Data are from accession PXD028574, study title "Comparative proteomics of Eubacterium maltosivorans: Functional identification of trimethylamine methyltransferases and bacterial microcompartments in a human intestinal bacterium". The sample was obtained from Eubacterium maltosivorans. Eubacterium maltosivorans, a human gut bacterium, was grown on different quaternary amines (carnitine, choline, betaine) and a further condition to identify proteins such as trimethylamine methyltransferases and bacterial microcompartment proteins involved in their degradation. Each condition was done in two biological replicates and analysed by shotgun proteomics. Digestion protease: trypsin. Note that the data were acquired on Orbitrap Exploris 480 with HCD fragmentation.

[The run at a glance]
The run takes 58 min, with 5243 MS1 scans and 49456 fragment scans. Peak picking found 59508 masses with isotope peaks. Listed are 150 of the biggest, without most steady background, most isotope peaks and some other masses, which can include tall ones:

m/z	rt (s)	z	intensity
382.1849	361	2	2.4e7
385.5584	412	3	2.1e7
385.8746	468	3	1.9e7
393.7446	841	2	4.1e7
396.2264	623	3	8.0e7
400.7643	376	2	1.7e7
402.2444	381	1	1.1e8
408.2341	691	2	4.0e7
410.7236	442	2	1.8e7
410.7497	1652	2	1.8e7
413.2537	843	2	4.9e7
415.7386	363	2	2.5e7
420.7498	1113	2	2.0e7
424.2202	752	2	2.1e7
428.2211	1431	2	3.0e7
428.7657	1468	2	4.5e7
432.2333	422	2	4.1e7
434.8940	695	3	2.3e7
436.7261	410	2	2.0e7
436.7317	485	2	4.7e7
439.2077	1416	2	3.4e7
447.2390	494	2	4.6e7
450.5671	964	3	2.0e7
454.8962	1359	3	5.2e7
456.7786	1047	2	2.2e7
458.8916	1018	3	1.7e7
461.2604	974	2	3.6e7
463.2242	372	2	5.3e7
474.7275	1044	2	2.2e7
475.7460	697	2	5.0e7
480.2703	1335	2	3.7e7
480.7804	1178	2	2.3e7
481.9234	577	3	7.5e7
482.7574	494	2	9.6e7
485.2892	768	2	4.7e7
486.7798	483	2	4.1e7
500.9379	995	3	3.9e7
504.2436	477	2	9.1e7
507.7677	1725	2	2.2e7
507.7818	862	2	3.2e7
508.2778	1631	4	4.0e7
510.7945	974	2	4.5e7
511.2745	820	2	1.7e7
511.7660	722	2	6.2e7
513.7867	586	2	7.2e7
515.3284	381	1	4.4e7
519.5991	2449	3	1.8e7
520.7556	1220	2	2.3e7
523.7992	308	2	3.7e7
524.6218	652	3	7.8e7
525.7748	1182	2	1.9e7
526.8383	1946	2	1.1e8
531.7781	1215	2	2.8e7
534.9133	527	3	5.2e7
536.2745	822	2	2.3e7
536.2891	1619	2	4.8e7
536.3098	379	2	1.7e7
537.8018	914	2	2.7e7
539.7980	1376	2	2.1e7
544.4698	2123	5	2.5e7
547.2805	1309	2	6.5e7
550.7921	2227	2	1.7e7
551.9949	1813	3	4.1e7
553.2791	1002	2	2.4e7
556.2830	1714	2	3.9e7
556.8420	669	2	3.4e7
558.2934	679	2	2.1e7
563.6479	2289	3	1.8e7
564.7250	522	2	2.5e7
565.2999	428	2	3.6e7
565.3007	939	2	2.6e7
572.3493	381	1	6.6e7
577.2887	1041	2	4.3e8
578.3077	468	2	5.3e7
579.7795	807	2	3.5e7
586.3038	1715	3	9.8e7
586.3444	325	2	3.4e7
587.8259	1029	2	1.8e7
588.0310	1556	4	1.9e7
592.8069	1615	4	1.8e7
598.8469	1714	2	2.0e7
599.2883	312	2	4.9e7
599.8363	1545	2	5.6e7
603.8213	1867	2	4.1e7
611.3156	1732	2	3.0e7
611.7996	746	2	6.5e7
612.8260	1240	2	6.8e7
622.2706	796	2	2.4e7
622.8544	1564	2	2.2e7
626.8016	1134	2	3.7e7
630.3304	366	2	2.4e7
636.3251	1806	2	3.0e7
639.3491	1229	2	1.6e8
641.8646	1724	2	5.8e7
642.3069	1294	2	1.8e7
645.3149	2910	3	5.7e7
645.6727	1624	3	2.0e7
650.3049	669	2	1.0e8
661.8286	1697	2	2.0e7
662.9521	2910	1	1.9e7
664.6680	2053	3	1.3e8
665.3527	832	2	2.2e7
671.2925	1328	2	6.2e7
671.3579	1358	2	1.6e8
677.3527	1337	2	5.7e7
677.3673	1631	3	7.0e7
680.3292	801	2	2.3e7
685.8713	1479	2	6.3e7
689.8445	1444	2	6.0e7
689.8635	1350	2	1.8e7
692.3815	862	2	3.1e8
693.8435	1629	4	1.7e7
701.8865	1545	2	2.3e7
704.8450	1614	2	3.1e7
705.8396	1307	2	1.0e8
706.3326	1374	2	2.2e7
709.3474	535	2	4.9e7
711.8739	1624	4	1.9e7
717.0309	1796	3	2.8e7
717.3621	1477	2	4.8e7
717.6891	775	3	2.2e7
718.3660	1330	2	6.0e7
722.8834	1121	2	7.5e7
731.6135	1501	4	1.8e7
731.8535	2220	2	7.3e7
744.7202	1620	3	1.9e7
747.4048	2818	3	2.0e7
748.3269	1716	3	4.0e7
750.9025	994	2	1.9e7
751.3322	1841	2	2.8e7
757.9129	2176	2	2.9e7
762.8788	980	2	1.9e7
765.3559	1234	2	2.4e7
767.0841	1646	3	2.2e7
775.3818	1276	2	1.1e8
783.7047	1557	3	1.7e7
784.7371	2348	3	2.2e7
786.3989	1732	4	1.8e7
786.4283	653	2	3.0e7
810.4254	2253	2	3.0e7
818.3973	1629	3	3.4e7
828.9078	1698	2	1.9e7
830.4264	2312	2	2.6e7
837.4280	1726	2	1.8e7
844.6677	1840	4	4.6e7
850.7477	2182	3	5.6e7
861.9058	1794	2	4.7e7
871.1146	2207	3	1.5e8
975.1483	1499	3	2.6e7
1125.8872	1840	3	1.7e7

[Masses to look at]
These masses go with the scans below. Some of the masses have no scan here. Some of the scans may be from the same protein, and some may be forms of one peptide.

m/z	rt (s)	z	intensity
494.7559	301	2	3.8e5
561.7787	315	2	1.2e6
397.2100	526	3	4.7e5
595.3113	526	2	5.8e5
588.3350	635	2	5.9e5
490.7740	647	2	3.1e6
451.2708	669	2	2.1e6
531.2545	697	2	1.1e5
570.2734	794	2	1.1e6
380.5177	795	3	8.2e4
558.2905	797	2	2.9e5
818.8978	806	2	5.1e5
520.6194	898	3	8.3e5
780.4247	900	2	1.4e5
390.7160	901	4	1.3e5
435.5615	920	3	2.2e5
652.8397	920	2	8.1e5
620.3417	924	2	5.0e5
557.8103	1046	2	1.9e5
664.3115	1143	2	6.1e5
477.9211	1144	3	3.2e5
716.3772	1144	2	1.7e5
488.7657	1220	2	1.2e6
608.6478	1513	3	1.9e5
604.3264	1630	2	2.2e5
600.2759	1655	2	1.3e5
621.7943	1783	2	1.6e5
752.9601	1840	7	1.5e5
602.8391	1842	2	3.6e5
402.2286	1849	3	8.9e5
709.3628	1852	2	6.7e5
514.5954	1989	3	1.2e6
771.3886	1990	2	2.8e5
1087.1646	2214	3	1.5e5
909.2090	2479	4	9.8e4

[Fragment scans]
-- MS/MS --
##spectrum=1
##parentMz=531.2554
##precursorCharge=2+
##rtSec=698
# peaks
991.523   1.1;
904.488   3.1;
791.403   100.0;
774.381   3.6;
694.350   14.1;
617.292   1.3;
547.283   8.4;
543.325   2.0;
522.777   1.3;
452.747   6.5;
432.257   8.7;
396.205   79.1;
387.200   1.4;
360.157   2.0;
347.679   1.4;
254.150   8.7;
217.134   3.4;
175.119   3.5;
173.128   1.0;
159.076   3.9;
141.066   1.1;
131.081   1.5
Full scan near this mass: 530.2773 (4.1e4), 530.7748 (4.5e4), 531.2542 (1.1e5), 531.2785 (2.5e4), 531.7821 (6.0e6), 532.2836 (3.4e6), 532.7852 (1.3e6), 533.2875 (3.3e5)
Peak labels: y1 +R at 175.119, y5 at 543.325
Likeliest peptide: GNEAM[+15.9949]PASIR
Match confidence: low
Other contenders: none found
Likely interfering peptide: ASIPFDKER, charge 2, m/z 531.78; its peaks: b2 at 159.076, y3 at 432.257, y4 at 547.283, y5 at 694.350, y6 at 791.403, y7 at 904.488, y8 at 991.523

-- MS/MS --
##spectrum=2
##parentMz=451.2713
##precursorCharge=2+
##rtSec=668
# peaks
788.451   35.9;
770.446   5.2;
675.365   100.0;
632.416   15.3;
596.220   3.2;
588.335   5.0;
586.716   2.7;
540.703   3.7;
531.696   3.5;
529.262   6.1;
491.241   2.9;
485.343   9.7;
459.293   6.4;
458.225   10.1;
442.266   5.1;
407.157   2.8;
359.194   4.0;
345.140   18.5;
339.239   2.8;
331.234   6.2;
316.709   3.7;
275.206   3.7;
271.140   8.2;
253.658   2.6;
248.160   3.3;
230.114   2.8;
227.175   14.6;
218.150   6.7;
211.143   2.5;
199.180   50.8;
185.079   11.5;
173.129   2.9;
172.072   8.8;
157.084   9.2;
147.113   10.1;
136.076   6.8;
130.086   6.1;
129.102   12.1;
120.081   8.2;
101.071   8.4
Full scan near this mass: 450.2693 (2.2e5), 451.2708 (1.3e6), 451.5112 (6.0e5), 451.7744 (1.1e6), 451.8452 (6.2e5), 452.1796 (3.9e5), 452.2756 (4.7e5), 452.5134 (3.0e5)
Peak labels: y1 +K at 147.113, y2 +A at 218.150, y3 +I at 331.234, y4 +Q at 459.293, y5 +E at 588.335, y6 +S at 675.365, y7 +L at 788.451, b2 +IL at 227.175, y1-18 at 129.102, y1-17 at 130.086, y7-18 at 770.446, a2 at 199.180, precursor-18^2 at 442.266, SEQ internal at 345.140, LSEQ internal at 458.225, immonium Q at 101.071
Likeliest peptide: ILSEQIAK
Match confidence: very high
Other contenders: none found

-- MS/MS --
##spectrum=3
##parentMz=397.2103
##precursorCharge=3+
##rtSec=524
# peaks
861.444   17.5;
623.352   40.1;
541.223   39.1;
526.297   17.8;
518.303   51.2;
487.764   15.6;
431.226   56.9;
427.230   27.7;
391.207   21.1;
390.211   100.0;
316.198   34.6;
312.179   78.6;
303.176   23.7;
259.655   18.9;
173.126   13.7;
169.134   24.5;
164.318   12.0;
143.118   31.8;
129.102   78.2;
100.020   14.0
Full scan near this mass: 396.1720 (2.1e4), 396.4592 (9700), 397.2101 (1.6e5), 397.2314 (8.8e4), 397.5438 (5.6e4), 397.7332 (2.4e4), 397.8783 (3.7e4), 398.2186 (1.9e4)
Peak labels: y3 +GAR at 303.176, y4 +S at 390.211, y5 +K at 518.303, y5^2 at 259.655, y6^2 +L at 316.198, y8 +DD at 861.444, y8^2 at 431.226, y9^2 +I at 487.764, b5-18 at 541.223, precursor-18^3 at 391.207
Likeliest peptide: QSIDDLKSGAR
Match confidence: very high
Other contenders: none found

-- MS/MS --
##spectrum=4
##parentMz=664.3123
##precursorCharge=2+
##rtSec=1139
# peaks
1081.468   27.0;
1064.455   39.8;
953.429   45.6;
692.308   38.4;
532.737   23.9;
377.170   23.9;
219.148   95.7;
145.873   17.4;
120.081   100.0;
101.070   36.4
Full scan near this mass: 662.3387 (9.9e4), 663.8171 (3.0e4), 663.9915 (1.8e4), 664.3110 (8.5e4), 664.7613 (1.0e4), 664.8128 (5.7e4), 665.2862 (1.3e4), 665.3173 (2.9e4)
Peak labels: y3 +DDK at 377.170, y6 +TDV at 692.308, y8 +NF at 953.429, y9 +Q at 1081.468, y9-17 at 1064.455, y9-17^2 at 532.737, a2 at 219.148, immonium Q at 101.070, immonium F at 120.081
Likeliest peptide: FVQNFTDVDDK
Match confidence: high
Other contenders: none found

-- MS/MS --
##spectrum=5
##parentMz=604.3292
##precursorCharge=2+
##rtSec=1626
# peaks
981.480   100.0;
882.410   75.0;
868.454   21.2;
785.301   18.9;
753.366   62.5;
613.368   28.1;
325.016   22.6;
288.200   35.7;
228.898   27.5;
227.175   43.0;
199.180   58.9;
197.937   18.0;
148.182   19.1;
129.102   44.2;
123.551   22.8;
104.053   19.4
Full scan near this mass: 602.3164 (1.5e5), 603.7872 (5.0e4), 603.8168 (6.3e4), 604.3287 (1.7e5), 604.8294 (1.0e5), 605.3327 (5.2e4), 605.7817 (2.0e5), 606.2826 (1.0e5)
Peak labels: y6 at 753.366, y7 +E at 882.410, y8 +V at 981.480, b2 +LL at 227.175, a2 at 199.180, immonium M at 104.053
Likeliest peptide: LLVEYAVNMR
Match confidence: high
Other contenders: none found

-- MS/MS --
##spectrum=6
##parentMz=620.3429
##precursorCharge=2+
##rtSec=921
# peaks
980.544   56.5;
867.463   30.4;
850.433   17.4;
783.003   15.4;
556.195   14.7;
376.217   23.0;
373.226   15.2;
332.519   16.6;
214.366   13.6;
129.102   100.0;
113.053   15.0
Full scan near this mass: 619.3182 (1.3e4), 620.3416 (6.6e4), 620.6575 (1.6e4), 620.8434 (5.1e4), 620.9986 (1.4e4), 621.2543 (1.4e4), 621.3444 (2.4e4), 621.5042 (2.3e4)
Peak labels: y3 +TQK at 376.217, y7 at 867.463, y8 +L at 980.544, b3 +MKL at 373.226, y1-18 at 129.102, y7-17 at 850.433
Likeliest peptide: MKLYNTLTQK
Match confidence: high
Other contenders: none found

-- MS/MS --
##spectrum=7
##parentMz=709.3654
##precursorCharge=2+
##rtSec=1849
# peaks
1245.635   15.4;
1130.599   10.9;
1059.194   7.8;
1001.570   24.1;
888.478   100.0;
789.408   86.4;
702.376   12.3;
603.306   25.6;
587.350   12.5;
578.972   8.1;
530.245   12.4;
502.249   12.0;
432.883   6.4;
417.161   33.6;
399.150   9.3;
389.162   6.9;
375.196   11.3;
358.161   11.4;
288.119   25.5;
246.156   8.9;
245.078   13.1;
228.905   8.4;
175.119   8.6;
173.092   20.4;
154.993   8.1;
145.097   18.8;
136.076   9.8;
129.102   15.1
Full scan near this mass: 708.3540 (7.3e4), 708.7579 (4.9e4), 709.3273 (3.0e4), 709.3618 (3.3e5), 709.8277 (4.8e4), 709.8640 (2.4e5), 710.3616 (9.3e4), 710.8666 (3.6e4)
Peak labels: y1 +R at 175.119, y2 +A at 246.156, y3 +E at 375.196, y5 +LD at 603.306, y6 +V at 702.376, y7 +S at 789.408, y8 +V at 888.478, y9 +I at 1001.570, y10 +E at 1130.599, y11 +D at 1245.635, b2 +TA at 173.092, b3 +D at 288.119, b4 +E at 417.161, b5 +I at 530.245, b4-18 at 399.150, a2 at 145.097, a5 at 502.249, DE internal at 245.078, DEI internal at 358.161
Likeliest peptide: TADEIVSVLDEAR
Match confidence: high
Other contenders: none found

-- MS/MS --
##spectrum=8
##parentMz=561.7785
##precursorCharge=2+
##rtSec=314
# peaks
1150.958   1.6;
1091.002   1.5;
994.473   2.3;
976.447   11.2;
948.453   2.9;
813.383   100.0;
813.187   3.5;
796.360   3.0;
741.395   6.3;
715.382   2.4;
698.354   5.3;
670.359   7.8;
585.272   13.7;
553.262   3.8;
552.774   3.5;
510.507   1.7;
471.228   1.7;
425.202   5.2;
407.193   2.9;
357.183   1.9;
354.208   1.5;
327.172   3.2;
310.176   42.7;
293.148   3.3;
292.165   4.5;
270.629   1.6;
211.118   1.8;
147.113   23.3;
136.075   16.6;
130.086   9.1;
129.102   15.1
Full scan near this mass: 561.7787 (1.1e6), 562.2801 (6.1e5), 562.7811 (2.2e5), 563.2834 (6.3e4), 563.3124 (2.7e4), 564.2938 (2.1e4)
Peak labels: y1 +K at 147.113, y2 +Y at 310.176, y3 +D at 425.202, b3 +ARE at 357.183, b4 +N at 471.228, b5 +N at 585.272, b6 +I at 698.354, b7 +D at 813.383, b7^2 at 407.193, b8 +Y at 976.447, y1-18 at 129.102, y1-17 at 130.086, y2-18 at 292.165, y2-17 at 293.148, b2-17 at 211.118, b7-17 at 796.360, a6 at 670.359, a8 at 948.453, precursor-18^2 at 552.774, precursor-17^2 at 553.262, immonium Y at 136.075
Likeliest peptide: ARENNIDYK
Match confidence: very high
Other contenders: none found

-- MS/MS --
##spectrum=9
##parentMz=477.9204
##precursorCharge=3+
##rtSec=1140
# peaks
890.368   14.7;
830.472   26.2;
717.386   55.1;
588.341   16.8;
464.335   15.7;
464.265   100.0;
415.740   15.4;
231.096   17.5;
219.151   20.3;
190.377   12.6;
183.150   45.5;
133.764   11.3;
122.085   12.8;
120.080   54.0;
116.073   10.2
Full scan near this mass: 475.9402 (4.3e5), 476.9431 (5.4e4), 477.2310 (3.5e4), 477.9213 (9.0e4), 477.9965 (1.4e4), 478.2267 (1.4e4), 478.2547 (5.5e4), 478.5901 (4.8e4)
Peak labels: y5 at 588.341, y6 +E at 717.386, y7 +I at 830.472, y7^2 at 415.740, y8^2 +P at 464.265, a2 at 231.096, immonium F at 120.080
Likeliest peptide: EEFVPIEEGKVR
Match confidence: high
Other contenders: none found

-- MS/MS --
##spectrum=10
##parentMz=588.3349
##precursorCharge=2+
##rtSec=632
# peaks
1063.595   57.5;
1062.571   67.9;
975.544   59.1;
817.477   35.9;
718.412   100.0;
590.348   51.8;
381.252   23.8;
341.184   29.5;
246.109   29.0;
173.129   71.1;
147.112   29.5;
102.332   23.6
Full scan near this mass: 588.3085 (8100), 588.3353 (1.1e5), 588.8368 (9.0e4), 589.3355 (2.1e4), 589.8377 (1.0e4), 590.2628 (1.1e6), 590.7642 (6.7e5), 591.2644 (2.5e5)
Peak labels: y1 +K at 147.112, y6 at 590.348, y7 +Q at 718.412, y8 +V at 817.477, y10 +GT at 975.544, y11 +S at 1062.571, b4-18 at 341.184, a2 at 173.129, SGT internal at 246.109
Likeliest peptide: ISGTVQSATLAK
Match confidence: very high
Other contenders: none found

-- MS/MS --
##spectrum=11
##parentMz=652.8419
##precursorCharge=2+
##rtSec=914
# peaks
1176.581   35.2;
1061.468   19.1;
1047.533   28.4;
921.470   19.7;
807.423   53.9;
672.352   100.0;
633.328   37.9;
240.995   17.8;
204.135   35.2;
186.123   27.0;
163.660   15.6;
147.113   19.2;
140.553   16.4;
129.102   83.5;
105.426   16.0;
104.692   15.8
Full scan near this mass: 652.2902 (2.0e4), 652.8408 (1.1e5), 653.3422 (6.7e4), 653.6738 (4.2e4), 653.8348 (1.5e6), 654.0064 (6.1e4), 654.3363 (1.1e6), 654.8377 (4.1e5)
Peak labels: y1 +K at 147.113, y2 +G at 204.135, y6 at 672.352, y9 +EFV at 1047.533, y10 +E at 1176.581, b5 at 633.328, y1-18 at 129.102, y2-18 at 186.123
Likeliest peptide: KEEFVPIEEGK
Match confidence: very high
Other contenders: none found

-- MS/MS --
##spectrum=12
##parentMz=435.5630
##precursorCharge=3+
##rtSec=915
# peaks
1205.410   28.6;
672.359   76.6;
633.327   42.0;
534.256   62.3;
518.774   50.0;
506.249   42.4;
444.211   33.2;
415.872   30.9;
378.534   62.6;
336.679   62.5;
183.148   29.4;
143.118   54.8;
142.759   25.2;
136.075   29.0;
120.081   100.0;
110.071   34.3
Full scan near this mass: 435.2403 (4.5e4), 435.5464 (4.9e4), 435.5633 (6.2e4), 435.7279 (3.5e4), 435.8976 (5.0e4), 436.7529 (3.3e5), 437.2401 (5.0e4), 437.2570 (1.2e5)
Peak labels: y6 at 672.359, y6^2 at 336.679, b4 at 534.256, b5 +V at 633.327, y4-18 at 444.211, immonium F at 120.081
Likeliest peptide: KEEFVPIEEGK
Match confidence: low
Other contenders: none found

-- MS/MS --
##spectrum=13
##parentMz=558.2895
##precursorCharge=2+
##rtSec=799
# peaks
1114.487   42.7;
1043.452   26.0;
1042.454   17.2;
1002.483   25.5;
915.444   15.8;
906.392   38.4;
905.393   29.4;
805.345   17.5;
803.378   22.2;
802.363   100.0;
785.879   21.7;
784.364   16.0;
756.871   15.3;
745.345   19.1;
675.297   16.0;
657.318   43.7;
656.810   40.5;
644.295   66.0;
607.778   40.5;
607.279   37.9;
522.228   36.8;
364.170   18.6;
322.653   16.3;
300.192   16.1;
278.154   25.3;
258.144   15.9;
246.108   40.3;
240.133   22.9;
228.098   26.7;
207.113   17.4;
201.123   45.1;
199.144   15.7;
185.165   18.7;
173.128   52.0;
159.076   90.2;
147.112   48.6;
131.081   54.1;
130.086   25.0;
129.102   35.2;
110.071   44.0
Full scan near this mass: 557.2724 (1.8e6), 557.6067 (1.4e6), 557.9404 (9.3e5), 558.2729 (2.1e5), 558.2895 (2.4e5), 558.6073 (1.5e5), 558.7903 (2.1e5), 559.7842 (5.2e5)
Peak labels: y5 at 644.295, y5^2 at 322.653, y6 +T at 745.345, y7 +G at 802.363, y8 +I at 915.444, y9 +S at 1002.483, b2 +LS at 201.123, y6-18^2 at 364.170, y7-18 at 784.364, a2 at 173.128, SIG-18 internal at 240.133, SIG internal at 258.144
Likeliest peptide: LSIGTPEENR
Match confidence: high
Other contenders: none found

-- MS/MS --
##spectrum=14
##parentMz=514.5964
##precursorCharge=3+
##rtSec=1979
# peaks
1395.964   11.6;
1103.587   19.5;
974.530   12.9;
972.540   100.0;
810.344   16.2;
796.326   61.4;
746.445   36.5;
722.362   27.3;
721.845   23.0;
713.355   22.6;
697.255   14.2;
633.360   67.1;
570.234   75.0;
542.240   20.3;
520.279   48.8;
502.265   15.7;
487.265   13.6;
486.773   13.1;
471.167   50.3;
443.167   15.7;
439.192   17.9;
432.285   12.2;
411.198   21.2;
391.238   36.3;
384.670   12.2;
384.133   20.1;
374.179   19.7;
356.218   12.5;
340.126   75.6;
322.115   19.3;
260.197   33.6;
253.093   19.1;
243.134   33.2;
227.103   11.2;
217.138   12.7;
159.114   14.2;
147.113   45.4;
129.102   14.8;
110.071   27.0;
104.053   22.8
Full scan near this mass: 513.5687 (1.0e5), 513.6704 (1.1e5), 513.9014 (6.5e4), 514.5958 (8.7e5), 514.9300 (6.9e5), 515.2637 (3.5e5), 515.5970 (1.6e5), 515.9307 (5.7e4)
Peak labels: y1 +K at 147.113, y2 +I at 260.197, y3 +M at 391.238, y4 +E at 520.279, y5 +I at 633.360, y6 +I at 746.445, y8 +PE at 972.540, y8^2 at 486.773, y9 +M at 1103.587, y12^2 +SDH at 721.845, b4 at 439.192, b5 +M at 570.234, b7 +PE at 796.326, y1-18 at 129.102, y4-18 at 502.265, a2 at 159.114, a4 at 411.198, a5 at 542.240, PE internal at 227.103, EI internal at 243.134, DH internal at 253.093, SDH-18 internal at 322.115, SDH internal at 340.126, EII internal at 356.218, DHM internal at 384.133, SDHM internal at 471.167, PEIIEM internal at 713.355, immonium M at 104.053, immonium H at 110.071
Likeliest peptide: VSDHMPEIIEMIK
Match confidence: very high
Other contenders: none found

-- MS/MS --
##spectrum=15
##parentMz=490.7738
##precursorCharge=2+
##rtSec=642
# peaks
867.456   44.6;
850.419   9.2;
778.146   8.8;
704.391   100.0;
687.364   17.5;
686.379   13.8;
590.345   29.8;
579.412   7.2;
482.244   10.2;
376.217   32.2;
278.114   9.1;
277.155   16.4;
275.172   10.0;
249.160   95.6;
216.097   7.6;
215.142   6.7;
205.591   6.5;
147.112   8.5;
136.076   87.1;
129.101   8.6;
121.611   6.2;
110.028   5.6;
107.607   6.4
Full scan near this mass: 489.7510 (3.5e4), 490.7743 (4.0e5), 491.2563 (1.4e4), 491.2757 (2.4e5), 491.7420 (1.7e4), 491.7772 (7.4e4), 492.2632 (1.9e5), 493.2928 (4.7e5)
Peak labels: y1 +K at 147.112, y2 +Q at 275.172, y3 +T at 376.217, y5 +TL at 590.345, y6 +N at 704.391, y7 +Y at 867.456, b2 +LY at 277.155, y1-18 at 129.101, y6-18 at 686.379, y6-17 at 687.364, y7-17 at 850.419, a2 at 249.160, NT internal at 216.097, YN internal at 278.114, immonium Y at 136.076
Likeliest peptide: LYNTLTQK
Match confidence: very high
Other contenders: none found

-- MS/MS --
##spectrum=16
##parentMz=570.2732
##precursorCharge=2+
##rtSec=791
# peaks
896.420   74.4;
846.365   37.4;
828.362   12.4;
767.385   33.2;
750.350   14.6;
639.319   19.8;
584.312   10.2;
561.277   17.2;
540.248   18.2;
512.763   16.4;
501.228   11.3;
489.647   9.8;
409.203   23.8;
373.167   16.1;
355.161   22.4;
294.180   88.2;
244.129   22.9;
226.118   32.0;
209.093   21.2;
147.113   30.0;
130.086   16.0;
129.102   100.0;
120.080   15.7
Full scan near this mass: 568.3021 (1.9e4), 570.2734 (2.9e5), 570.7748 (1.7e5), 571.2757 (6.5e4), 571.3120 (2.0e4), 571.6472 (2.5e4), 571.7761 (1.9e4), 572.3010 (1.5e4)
Peak labels: y1 +K at 147.113, y2 +F at 294.180, y3 +D at 409.203, y4 +M at 540.248, y5 +V at 639.319, y6 +Q at 767.385, y7 +E at 896.420, y8^2 +K at 512.763, b2 +DK at 244.129, b3 +E at 373.167, b4 +Q at 501.228, b7 +VMD at 846.365, y1-18 at 129.102, y1-17 at 130.086, y6-17 at 750.350, b2-18 at 226.118, b3-18 at 355.161, b7-18 at 828.362, precursor-18^2 at 561.277, immonium F at 120.080
Likeliest peptide: DKEQVMDFK
Match confidence: very high
Other contenders: none found

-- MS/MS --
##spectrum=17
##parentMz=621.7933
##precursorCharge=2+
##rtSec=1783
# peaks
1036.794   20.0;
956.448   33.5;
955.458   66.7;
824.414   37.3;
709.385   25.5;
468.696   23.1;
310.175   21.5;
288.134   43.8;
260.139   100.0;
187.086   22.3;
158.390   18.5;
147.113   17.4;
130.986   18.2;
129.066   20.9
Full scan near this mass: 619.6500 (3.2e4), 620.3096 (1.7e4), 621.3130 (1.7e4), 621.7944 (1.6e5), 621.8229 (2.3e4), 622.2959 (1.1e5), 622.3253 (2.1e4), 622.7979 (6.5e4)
Peak labels: y1 +K at 147.113, y2 +Y at 310.175, y6 at 709.385, y7 +D at 824.414, y8 +M at 955.458, b2 +TW at 288.134, a2 at 260.139
Likeliest peptide: TWMDSLAQYK
Match confidence: very high
Other contenders: none found

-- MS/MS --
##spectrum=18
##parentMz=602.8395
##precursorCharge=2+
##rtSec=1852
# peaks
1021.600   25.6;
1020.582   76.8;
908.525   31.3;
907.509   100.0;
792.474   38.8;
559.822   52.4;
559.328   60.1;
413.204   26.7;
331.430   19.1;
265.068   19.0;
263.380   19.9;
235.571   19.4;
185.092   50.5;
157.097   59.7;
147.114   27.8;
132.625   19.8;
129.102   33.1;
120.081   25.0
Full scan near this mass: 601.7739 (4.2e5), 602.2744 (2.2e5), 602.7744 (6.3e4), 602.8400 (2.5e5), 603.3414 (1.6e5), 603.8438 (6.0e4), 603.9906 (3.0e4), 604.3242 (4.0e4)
Peak labels: y1 +K at 147.114, y6 at 792.474, y7 +D at 907.509, y8 +L at 1020.582, y9^2 +P at 559.328, b2 +SP at 185.092, b4 +LD at 413.204, y1-18 at 129.102, a2 at 157.097, immonium F at 120.081
Likeliest peptide: SPLDFALWKK
Match confidence: very high
Other contenders: none found

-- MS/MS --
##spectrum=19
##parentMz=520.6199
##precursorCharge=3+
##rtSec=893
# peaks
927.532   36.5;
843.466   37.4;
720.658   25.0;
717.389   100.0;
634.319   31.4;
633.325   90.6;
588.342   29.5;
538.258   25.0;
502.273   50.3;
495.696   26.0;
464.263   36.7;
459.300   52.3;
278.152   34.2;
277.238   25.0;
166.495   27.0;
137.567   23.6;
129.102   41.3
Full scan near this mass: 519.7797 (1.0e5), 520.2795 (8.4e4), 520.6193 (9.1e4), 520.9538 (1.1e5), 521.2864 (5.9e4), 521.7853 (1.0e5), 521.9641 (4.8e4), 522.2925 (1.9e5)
Against scan 9, this peptide measures about 128.10 Da heavier. The peaks in common include that scan's y5, y6 and y8^2.
Peak labels: y4 at 459.300, y5 +E at 588.342, y6 +E at 717.389, y8 +PI at 927.532, y8^2 at 464.263, b5 at 633.325, b7 +PI at 843.466
Likeliest peptide: KEEFVPIEEGKVR
Match confidence: high
Other contenders: none found

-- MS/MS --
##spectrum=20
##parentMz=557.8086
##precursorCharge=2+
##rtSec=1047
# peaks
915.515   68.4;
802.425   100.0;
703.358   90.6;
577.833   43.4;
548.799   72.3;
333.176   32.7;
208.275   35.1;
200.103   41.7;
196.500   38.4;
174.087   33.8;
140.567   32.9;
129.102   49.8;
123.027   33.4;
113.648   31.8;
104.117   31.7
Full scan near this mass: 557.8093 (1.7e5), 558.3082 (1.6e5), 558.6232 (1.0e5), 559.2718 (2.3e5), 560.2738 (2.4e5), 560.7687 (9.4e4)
Peak labels: y3 +ADK at 333.176, y6 +QEI at 703.358, y7 +V at 802.425, y8 +I at 915.515, b2 +QA at 200.103, y1-18 at 129.102, precursor-18^2 at 548.799
Likeliest peptide: QAIVQEIADK
Match confidence: high
Other contenders: none found

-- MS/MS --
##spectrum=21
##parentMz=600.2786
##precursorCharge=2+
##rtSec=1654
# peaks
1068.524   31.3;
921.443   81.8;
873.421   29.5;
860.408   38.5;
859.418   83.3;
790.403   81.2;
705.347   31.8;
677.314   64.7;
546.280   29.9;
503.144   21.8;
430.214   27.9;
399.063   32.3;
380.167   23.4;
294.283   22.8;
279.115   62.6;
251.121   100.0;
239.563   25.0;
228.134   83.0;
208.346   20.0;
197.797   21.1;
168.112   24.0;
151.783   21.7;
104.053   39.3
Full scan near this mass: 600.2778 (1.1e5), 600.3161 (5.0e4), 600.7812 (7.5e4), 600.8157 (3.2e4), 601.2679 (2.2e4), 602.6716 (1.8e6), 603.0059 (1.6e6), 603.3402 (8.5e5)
Peak labels: y4 at 546.280, y5 +M at 677.314, y6 +L at 790.403, y7 +M at 921.443, y8 +F at 1068.524, b2 +MF at 279.115, a2 at 251.121, immonium M at 104.053
Likeliest peptide: MFMLMAHYR
Match confidence: very high
Other contenders: none found

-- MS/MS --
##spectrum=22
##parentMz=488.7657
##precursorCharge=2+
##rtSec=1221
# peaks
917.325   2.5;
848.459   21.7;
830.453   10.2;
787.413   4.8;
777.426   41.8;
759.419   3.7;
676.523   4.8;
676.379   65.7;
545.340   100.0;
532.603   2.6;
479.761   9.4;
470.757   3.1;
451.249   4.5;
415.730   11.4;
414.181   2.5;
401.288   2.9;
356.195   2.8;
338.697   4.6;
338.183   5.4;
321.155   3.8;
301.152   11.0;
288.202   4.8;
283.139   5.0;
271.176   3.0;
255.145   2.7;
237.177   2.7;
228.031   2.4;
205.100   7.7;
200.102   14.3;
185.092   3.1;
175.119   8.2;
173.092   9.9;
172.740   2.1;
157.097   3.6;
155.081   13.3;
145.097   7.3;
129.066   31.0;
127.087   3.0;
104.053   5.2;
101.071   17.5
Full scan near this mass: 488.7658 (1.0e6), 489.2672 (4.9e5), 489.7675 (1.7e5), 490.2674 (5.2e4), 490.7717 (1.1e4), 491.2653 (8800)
Peak labels: y1 +R at 175.119, y2 +L at 288.202, y3 +L at 401.288, y5 +GS at 545.340, y6 +M at 676.379, y6^2 at 338.697, y7 +T at 777.426, y8 +A at 848.459, b2 +GA at 129.066, b3 +A at 200.102, b4 +T at 301.152, y2-17 at 271.176, y7-18 at 759.419, y8-18 at 830.453, y8-18^2 at 415.730, y9-18^2 at 451.249, b4-18 at 283.139, b5-18 at 414.181, a2 at 101.071, precursor-18^2 at 479.761, AT-28 internal at 145.097, AT-18 internal at 155.081, AT internal at 173.092, immonium M at 104.053
Likeliest peptide: GAATMGSLLR
Match confidence: very high
Other contenders: none found

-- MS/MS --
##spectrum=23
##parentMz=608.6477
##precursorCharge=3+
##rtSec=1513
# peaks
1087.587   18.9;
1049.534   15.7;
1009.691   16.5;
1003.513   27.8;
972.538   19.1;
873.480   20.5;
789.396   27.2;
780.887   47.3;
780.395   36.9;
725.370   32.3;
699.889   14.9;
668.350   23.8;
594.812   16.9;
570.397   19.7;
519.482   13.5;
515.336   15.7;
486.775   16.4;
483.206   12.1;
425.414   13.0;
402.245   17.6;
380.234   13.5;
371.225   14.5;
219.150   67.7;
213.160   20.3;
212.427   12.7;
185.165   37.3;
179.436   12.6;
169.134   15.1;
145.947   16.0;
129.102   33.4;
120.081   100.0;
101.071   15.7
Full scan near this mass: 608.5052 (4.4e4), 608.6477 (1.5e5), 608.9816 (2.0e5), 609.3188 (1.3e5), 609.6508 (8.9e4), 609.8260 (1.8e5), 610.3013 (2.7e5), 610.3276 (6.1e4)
Peak labels: y3 +INR at 402.245, y4 +I at 515.336, y7 +DDK at 873.480, y8 +V at 972.538, y8^2 at 486.775, y9 +D at 1087.587, y10^2 +T at 594.812, y11^2 +F at 668.350, y12^2 +N at 725.370, y13^2 +Q at 789.396, y13-18^2 at 780.395, y13-17^2 at 780.887, a2 at 219.150, immonium Q at 101.071, immonium F at 120.081
Likeliest peptide: FVQNFTDVDDKIINR
Match confidence: very high
Other contenders: none found

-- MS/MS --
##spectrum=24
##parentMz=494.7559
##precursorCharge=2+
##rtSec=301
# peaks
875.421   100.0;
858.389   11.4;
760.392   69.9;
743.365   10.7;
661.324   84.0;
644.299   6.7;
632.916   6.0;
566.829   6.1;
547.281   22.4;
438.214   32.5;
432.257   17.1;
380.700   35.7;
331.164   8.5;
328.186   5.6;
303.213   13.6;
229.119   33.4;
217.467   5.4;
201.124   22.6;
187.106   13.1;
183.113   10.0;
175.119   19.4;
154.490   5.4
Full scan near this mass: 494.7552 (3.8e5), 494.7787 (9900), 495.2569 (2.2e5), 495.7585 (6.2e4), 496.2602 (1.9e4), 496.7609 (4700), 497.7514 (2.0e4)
Peak labels: y1 +R at 175.119, y2 +K at 303.213, y3 +E at 432.257, y4 +D at 547.281, y5 +N at 661.324, y5^2 at 331.164, y6 +V at 760.392, y6^2 at 380.700, y7 +D at 875.421, y7^2 at 438.214, b2 +ID at 229.119, b3 +V at 328.186, y5-17 at 644.299, y6-17 at 743.365, y7-17 at 858.389, a2 at 201.124
Likeliest peptide: IDVNDEKR
Match confidence: very high
Other contenders: none found

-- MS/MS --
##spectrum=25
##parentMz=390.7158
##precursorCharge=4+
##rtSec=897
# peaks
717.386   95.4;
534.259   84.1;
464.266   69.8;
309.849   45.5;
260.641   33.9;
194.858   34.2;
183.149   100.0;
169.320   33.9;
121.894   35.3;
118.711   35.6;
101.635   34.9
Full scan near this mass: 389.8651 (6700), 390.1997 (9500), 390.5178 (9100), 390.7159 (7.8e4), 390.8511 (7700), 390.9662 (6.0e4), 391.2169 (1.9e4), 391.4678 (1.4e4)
Peak labels: y6 at 717.386, y8^2 +PI at 464.266, y8^3 at 309.849, b4 at 534.259
Likeliest peptide: KEEFVPIEEGKVR
Match confidence: high
Other contenders: none found

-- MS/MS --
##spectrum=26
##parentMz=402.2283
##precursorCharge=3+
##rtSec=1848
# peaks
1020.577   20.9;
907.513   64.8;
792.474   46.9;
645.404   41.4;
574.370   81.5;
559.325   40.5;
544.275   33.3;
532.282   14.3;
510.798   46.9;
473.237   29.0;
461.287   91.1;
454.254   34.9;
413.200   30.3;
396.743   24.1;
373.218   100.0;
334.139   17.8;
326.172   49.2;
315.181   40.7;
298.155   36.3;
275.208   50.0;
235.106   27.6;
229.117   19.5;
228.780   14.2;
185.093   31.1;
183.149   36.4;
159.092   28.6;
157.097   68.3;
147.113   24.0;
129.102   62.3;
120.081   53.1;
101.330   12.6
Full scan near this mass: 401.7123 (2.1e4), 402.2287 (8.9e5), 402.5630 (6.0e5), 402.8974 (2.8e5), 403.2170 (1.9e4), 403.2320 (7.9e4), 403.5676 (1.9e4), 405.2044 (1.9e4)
Same neutral mass as scan 18, at another charge and at about the same time. Shared peaks include scan 18's b2, b4, y1, y6, y7, y8 and y9^2.
Peak labels: y1 +K at 147.113, y2 +K at 275.208, y3 +W at 461.287, y4 +L at 574.370, y5 +A at 645.404, y6 +F at 792.474, y6^2 at 396.743, y7 +D at 907.513, y7^2 at 454.254, y8 +L at 1020.577, y8^2 at 510.798, y9^2 +P at 559.325, y9^3 at 373.218, b2 +SP at 185.093, b4 +LD at 413.200, y1-18 at 129.102, a2 at 157.097, LD internal at 229.117, WK internal at 315.181, PLD internal at 326.172, DFA internal at 334.139, PLDF internal at 473.237, PLDFA internal at 544.275, immonium F at 120.081, immonium W at 159.092
Likeliest peptide: SPLDFALWKK
Match confidence: very high
Other contenders: none found

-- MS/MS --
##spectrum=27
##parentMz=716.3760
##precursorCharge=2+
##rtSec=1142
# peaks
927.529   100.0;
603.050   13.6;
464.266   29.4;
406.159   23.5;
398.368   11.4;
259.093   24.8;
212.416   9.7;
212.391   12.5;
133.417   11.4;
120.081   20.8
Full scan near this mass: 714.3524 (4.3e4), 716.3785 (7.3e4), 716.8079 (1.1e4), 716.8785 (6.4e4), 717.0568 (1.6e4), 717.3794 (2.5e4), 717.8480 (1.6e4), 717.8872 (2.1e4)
Peak labels: y8 at 927.529, y8^2 at 464.266, b2 +EE at 259.093, b3 +F at 406.159, immonium F at 120.081
Likeliest peptide: EEFVPIEEGKVR
Match confidence: high
Other contenders: none found

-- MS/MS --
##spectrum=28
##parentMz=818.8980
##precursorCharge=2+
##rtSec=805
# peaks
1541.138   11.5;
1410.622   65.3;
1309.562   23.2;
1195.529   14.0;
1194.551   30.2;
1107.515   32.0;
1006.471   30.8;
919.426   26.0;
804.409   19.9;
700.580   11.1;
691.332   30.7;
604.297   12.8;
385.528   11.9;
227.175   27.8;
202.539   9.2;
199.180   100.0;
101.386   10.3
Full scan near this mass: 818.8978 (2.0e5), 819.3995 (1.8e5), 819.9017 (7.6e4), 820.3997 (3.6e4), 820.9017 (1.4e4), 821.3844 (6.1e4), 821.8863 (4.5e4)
Peak labels: y5 at 604.297, y6 +S at 691.332, y7 +I at 804.409, y8 +D at 919.426, y9 +S at 1006.471, y10 +T at 1107.515, y11 +S at 1194.551, y12 +D at 1309.562, y13 +T at 1410.622, b2 +II at 227.175, a2 at 199.180
Likeliest peptide: IITDSTSDISQEEAK
Match confidence: very high
Other contenders: none found

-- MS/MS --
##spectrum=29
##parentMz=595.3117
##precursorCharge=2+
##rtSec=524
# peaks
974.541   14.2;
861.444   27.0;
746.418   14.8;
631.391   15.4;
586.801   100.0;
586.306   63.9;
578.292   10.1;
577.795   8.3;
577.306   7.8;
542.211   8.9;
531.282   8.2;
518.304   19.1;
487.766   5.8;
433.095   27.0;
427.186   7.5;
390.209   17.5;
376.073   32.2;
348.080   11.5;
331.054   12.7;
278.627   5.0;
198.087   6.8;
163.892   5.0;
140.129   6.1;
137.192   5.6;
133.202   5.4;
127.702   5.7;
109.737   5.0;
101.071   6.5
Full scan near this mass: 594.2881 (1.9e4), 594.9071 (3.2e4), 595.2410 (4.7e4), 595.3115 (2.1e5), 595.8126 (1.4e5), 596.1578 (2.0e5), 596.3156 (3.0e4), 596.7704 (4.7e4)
Same neutral mass as scan 3, at another charge and at about the same time. Shared peaks include that scan's y4, y5, y8 and y9^2.
Peak labels: y4 at 390.209, y5 +K at 518.304, y6 +L at 631.391, y7 +D at 746.418, y8 +D at 861.444, y9 +I at 974.541, y9^2 at 487.766, y10^2 +S at 531.282, b2-18 at 198.087, b4-17 at 427.186, b5-17 at 542.211, a1 at 101.071, precursor-18^2 at 586.306, precursor-17^2 at 586.801
Likeliest peptide: QSIDDLKSGAR
Match confidence: very high
Other contenders: none found

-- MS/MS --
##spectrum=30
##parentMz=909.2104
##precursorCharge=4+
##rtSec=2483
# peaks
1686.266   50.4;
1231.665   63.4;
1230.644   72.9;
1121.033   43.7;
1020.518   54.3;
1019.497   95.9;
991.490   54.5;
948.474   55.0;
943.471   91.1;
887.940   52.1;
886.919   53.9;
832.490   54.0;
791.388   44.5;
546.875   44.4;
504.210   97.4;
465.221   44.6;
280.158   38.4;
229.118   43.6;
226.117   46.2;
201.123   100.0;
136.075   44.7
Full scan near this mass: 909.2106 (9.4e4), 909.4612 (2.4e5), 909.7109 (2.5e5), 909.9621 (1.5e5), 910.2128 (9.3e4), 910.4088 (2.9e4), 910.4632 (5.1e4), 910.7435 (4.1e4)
Peak labels: y7 at 832.490, y10 +PWD at 1230.644, y15^2 at 886.919, y16^2 +L at 943.471, b2 +DL at 229.118, b8 at 948.474, b9 +A at 1019.497, y17-17^2 at 991.490, a2 at 201.123, PQ internal at 226.117, PQYD internal at 504.210, immonium Y at 136.075
Likeliest peptide: DLEAYKVEAPQYDIILNANENPWDFPEALKK
Match confidence: low
Other contenders: none found

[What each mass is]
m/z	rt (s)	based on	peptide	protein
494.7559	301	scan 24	IDVNDEKR	cysS
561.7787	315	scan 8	ARENNIDYK	rplJ
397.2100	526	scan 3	QSIDDLKSGAR	cysS
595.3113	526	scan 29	QSIDDLKSGAR	cysS
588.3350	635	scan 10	ISGTVQSATLAK	DegV family protein (A0A4P9C3F9)
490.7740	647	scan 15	LYNTLTQK	cysS
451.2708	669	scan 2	ILSEQIAK	DegV family protein (A0A4P9C3F9)
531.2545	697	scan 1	GNEAM[+15.9949]PASIR (uncertain)	hisC, if the peptide is right
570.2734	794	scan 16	DKEQVMDFK	DegV family protein (A0A4P9C3F9)
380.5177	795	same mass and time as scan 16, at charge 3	DKEQVMDFK	DegV family protein (A0A4P9C3F9)
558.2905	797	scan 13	LSIGTPEENR	hisC
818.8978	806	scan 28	IITDSTSDISQEEAK	DegV family protein (A0A4P9C3F9)
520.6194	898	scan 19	KEEFVPIEEGKVR	cysS
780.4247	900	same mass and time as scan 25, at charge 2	KEEFVPIEEGKVR	cysS
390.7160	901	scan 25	KEEFVPIEEGKVR	cysS
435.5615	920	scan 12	KEEFVPIEEGK (uncertain)	cysS, if the peptide is right
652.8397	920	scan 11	KEEFVPIEEGK	cysS
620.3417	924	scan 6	MKLYNTLTQK	cysS
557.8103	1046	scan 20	QAIVQEIADK	rplJ
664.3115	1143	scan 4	FVQNFTDVDDK	cysS
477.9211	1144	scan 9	EEFVPIEEGKVR	cysS
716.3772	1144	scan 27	EEFVPIEEGKVR	cysS
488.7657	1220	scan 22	GAATMGSLLR	DegV family protein (A0A4P9C3F9)
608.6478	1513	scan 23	FVQNFTDVDDKIINR	cysS
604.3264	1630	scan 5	LLVEYAVNMR	DegV family protein (A0A4P9C3F9)
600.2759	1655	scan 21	MFMLMAHYR	cysS
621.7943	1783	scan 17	TWMDSLAQYK	cysS
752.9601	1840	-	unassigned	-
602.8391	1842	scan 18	SPLDFALWKK	cysS
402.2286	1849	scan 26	SPLDFALWKK	cysS
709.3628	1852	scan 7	TADEIVSVLDEAR	DegV family protein (A0A4P9C3F9)
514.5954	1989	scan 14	VSDHMPEIIEMIK	cysS
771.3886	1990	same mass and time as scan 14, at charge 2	VSDHMPEIIEMIK	cysS
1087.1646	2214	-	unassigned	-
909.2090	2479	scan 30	DLEAYKVEAPQYDIILNANENPWDFPEALKK (uncertain)	hisC, if the peptide is right

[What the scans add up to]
- Scans 2, 5, 7, 10, 16, 22 and 28: 7 peptides of DegV family protein (CPZ25_000415, A0A4P9C3F9). These scans cover residues 5-19, 92-103, 125-134, 139-151, 175-184, 211-218 and 235-243 of its 281 residues.
- Scans 3, 4, 6, 9, 11, 14, 15, 17, 18, 19, 21, 23, 24, 25, 26, 27 and 29: 13 peptides of Cysteine--tRNA ligase (cysS, A0A4P9C7G6). These scans cover residues 1-23, 62-76, 113-125, 156-184, 289-297 and 342-351 of its 465 residues. Scan 12 may belong here too.
- Scans 8 and 20: 2 peptides of Large ribosomal subunit protein uL10 (rplJ, A0A4P9CED3). These scans cover residues 8-17 and 44-52 of its 175 residues.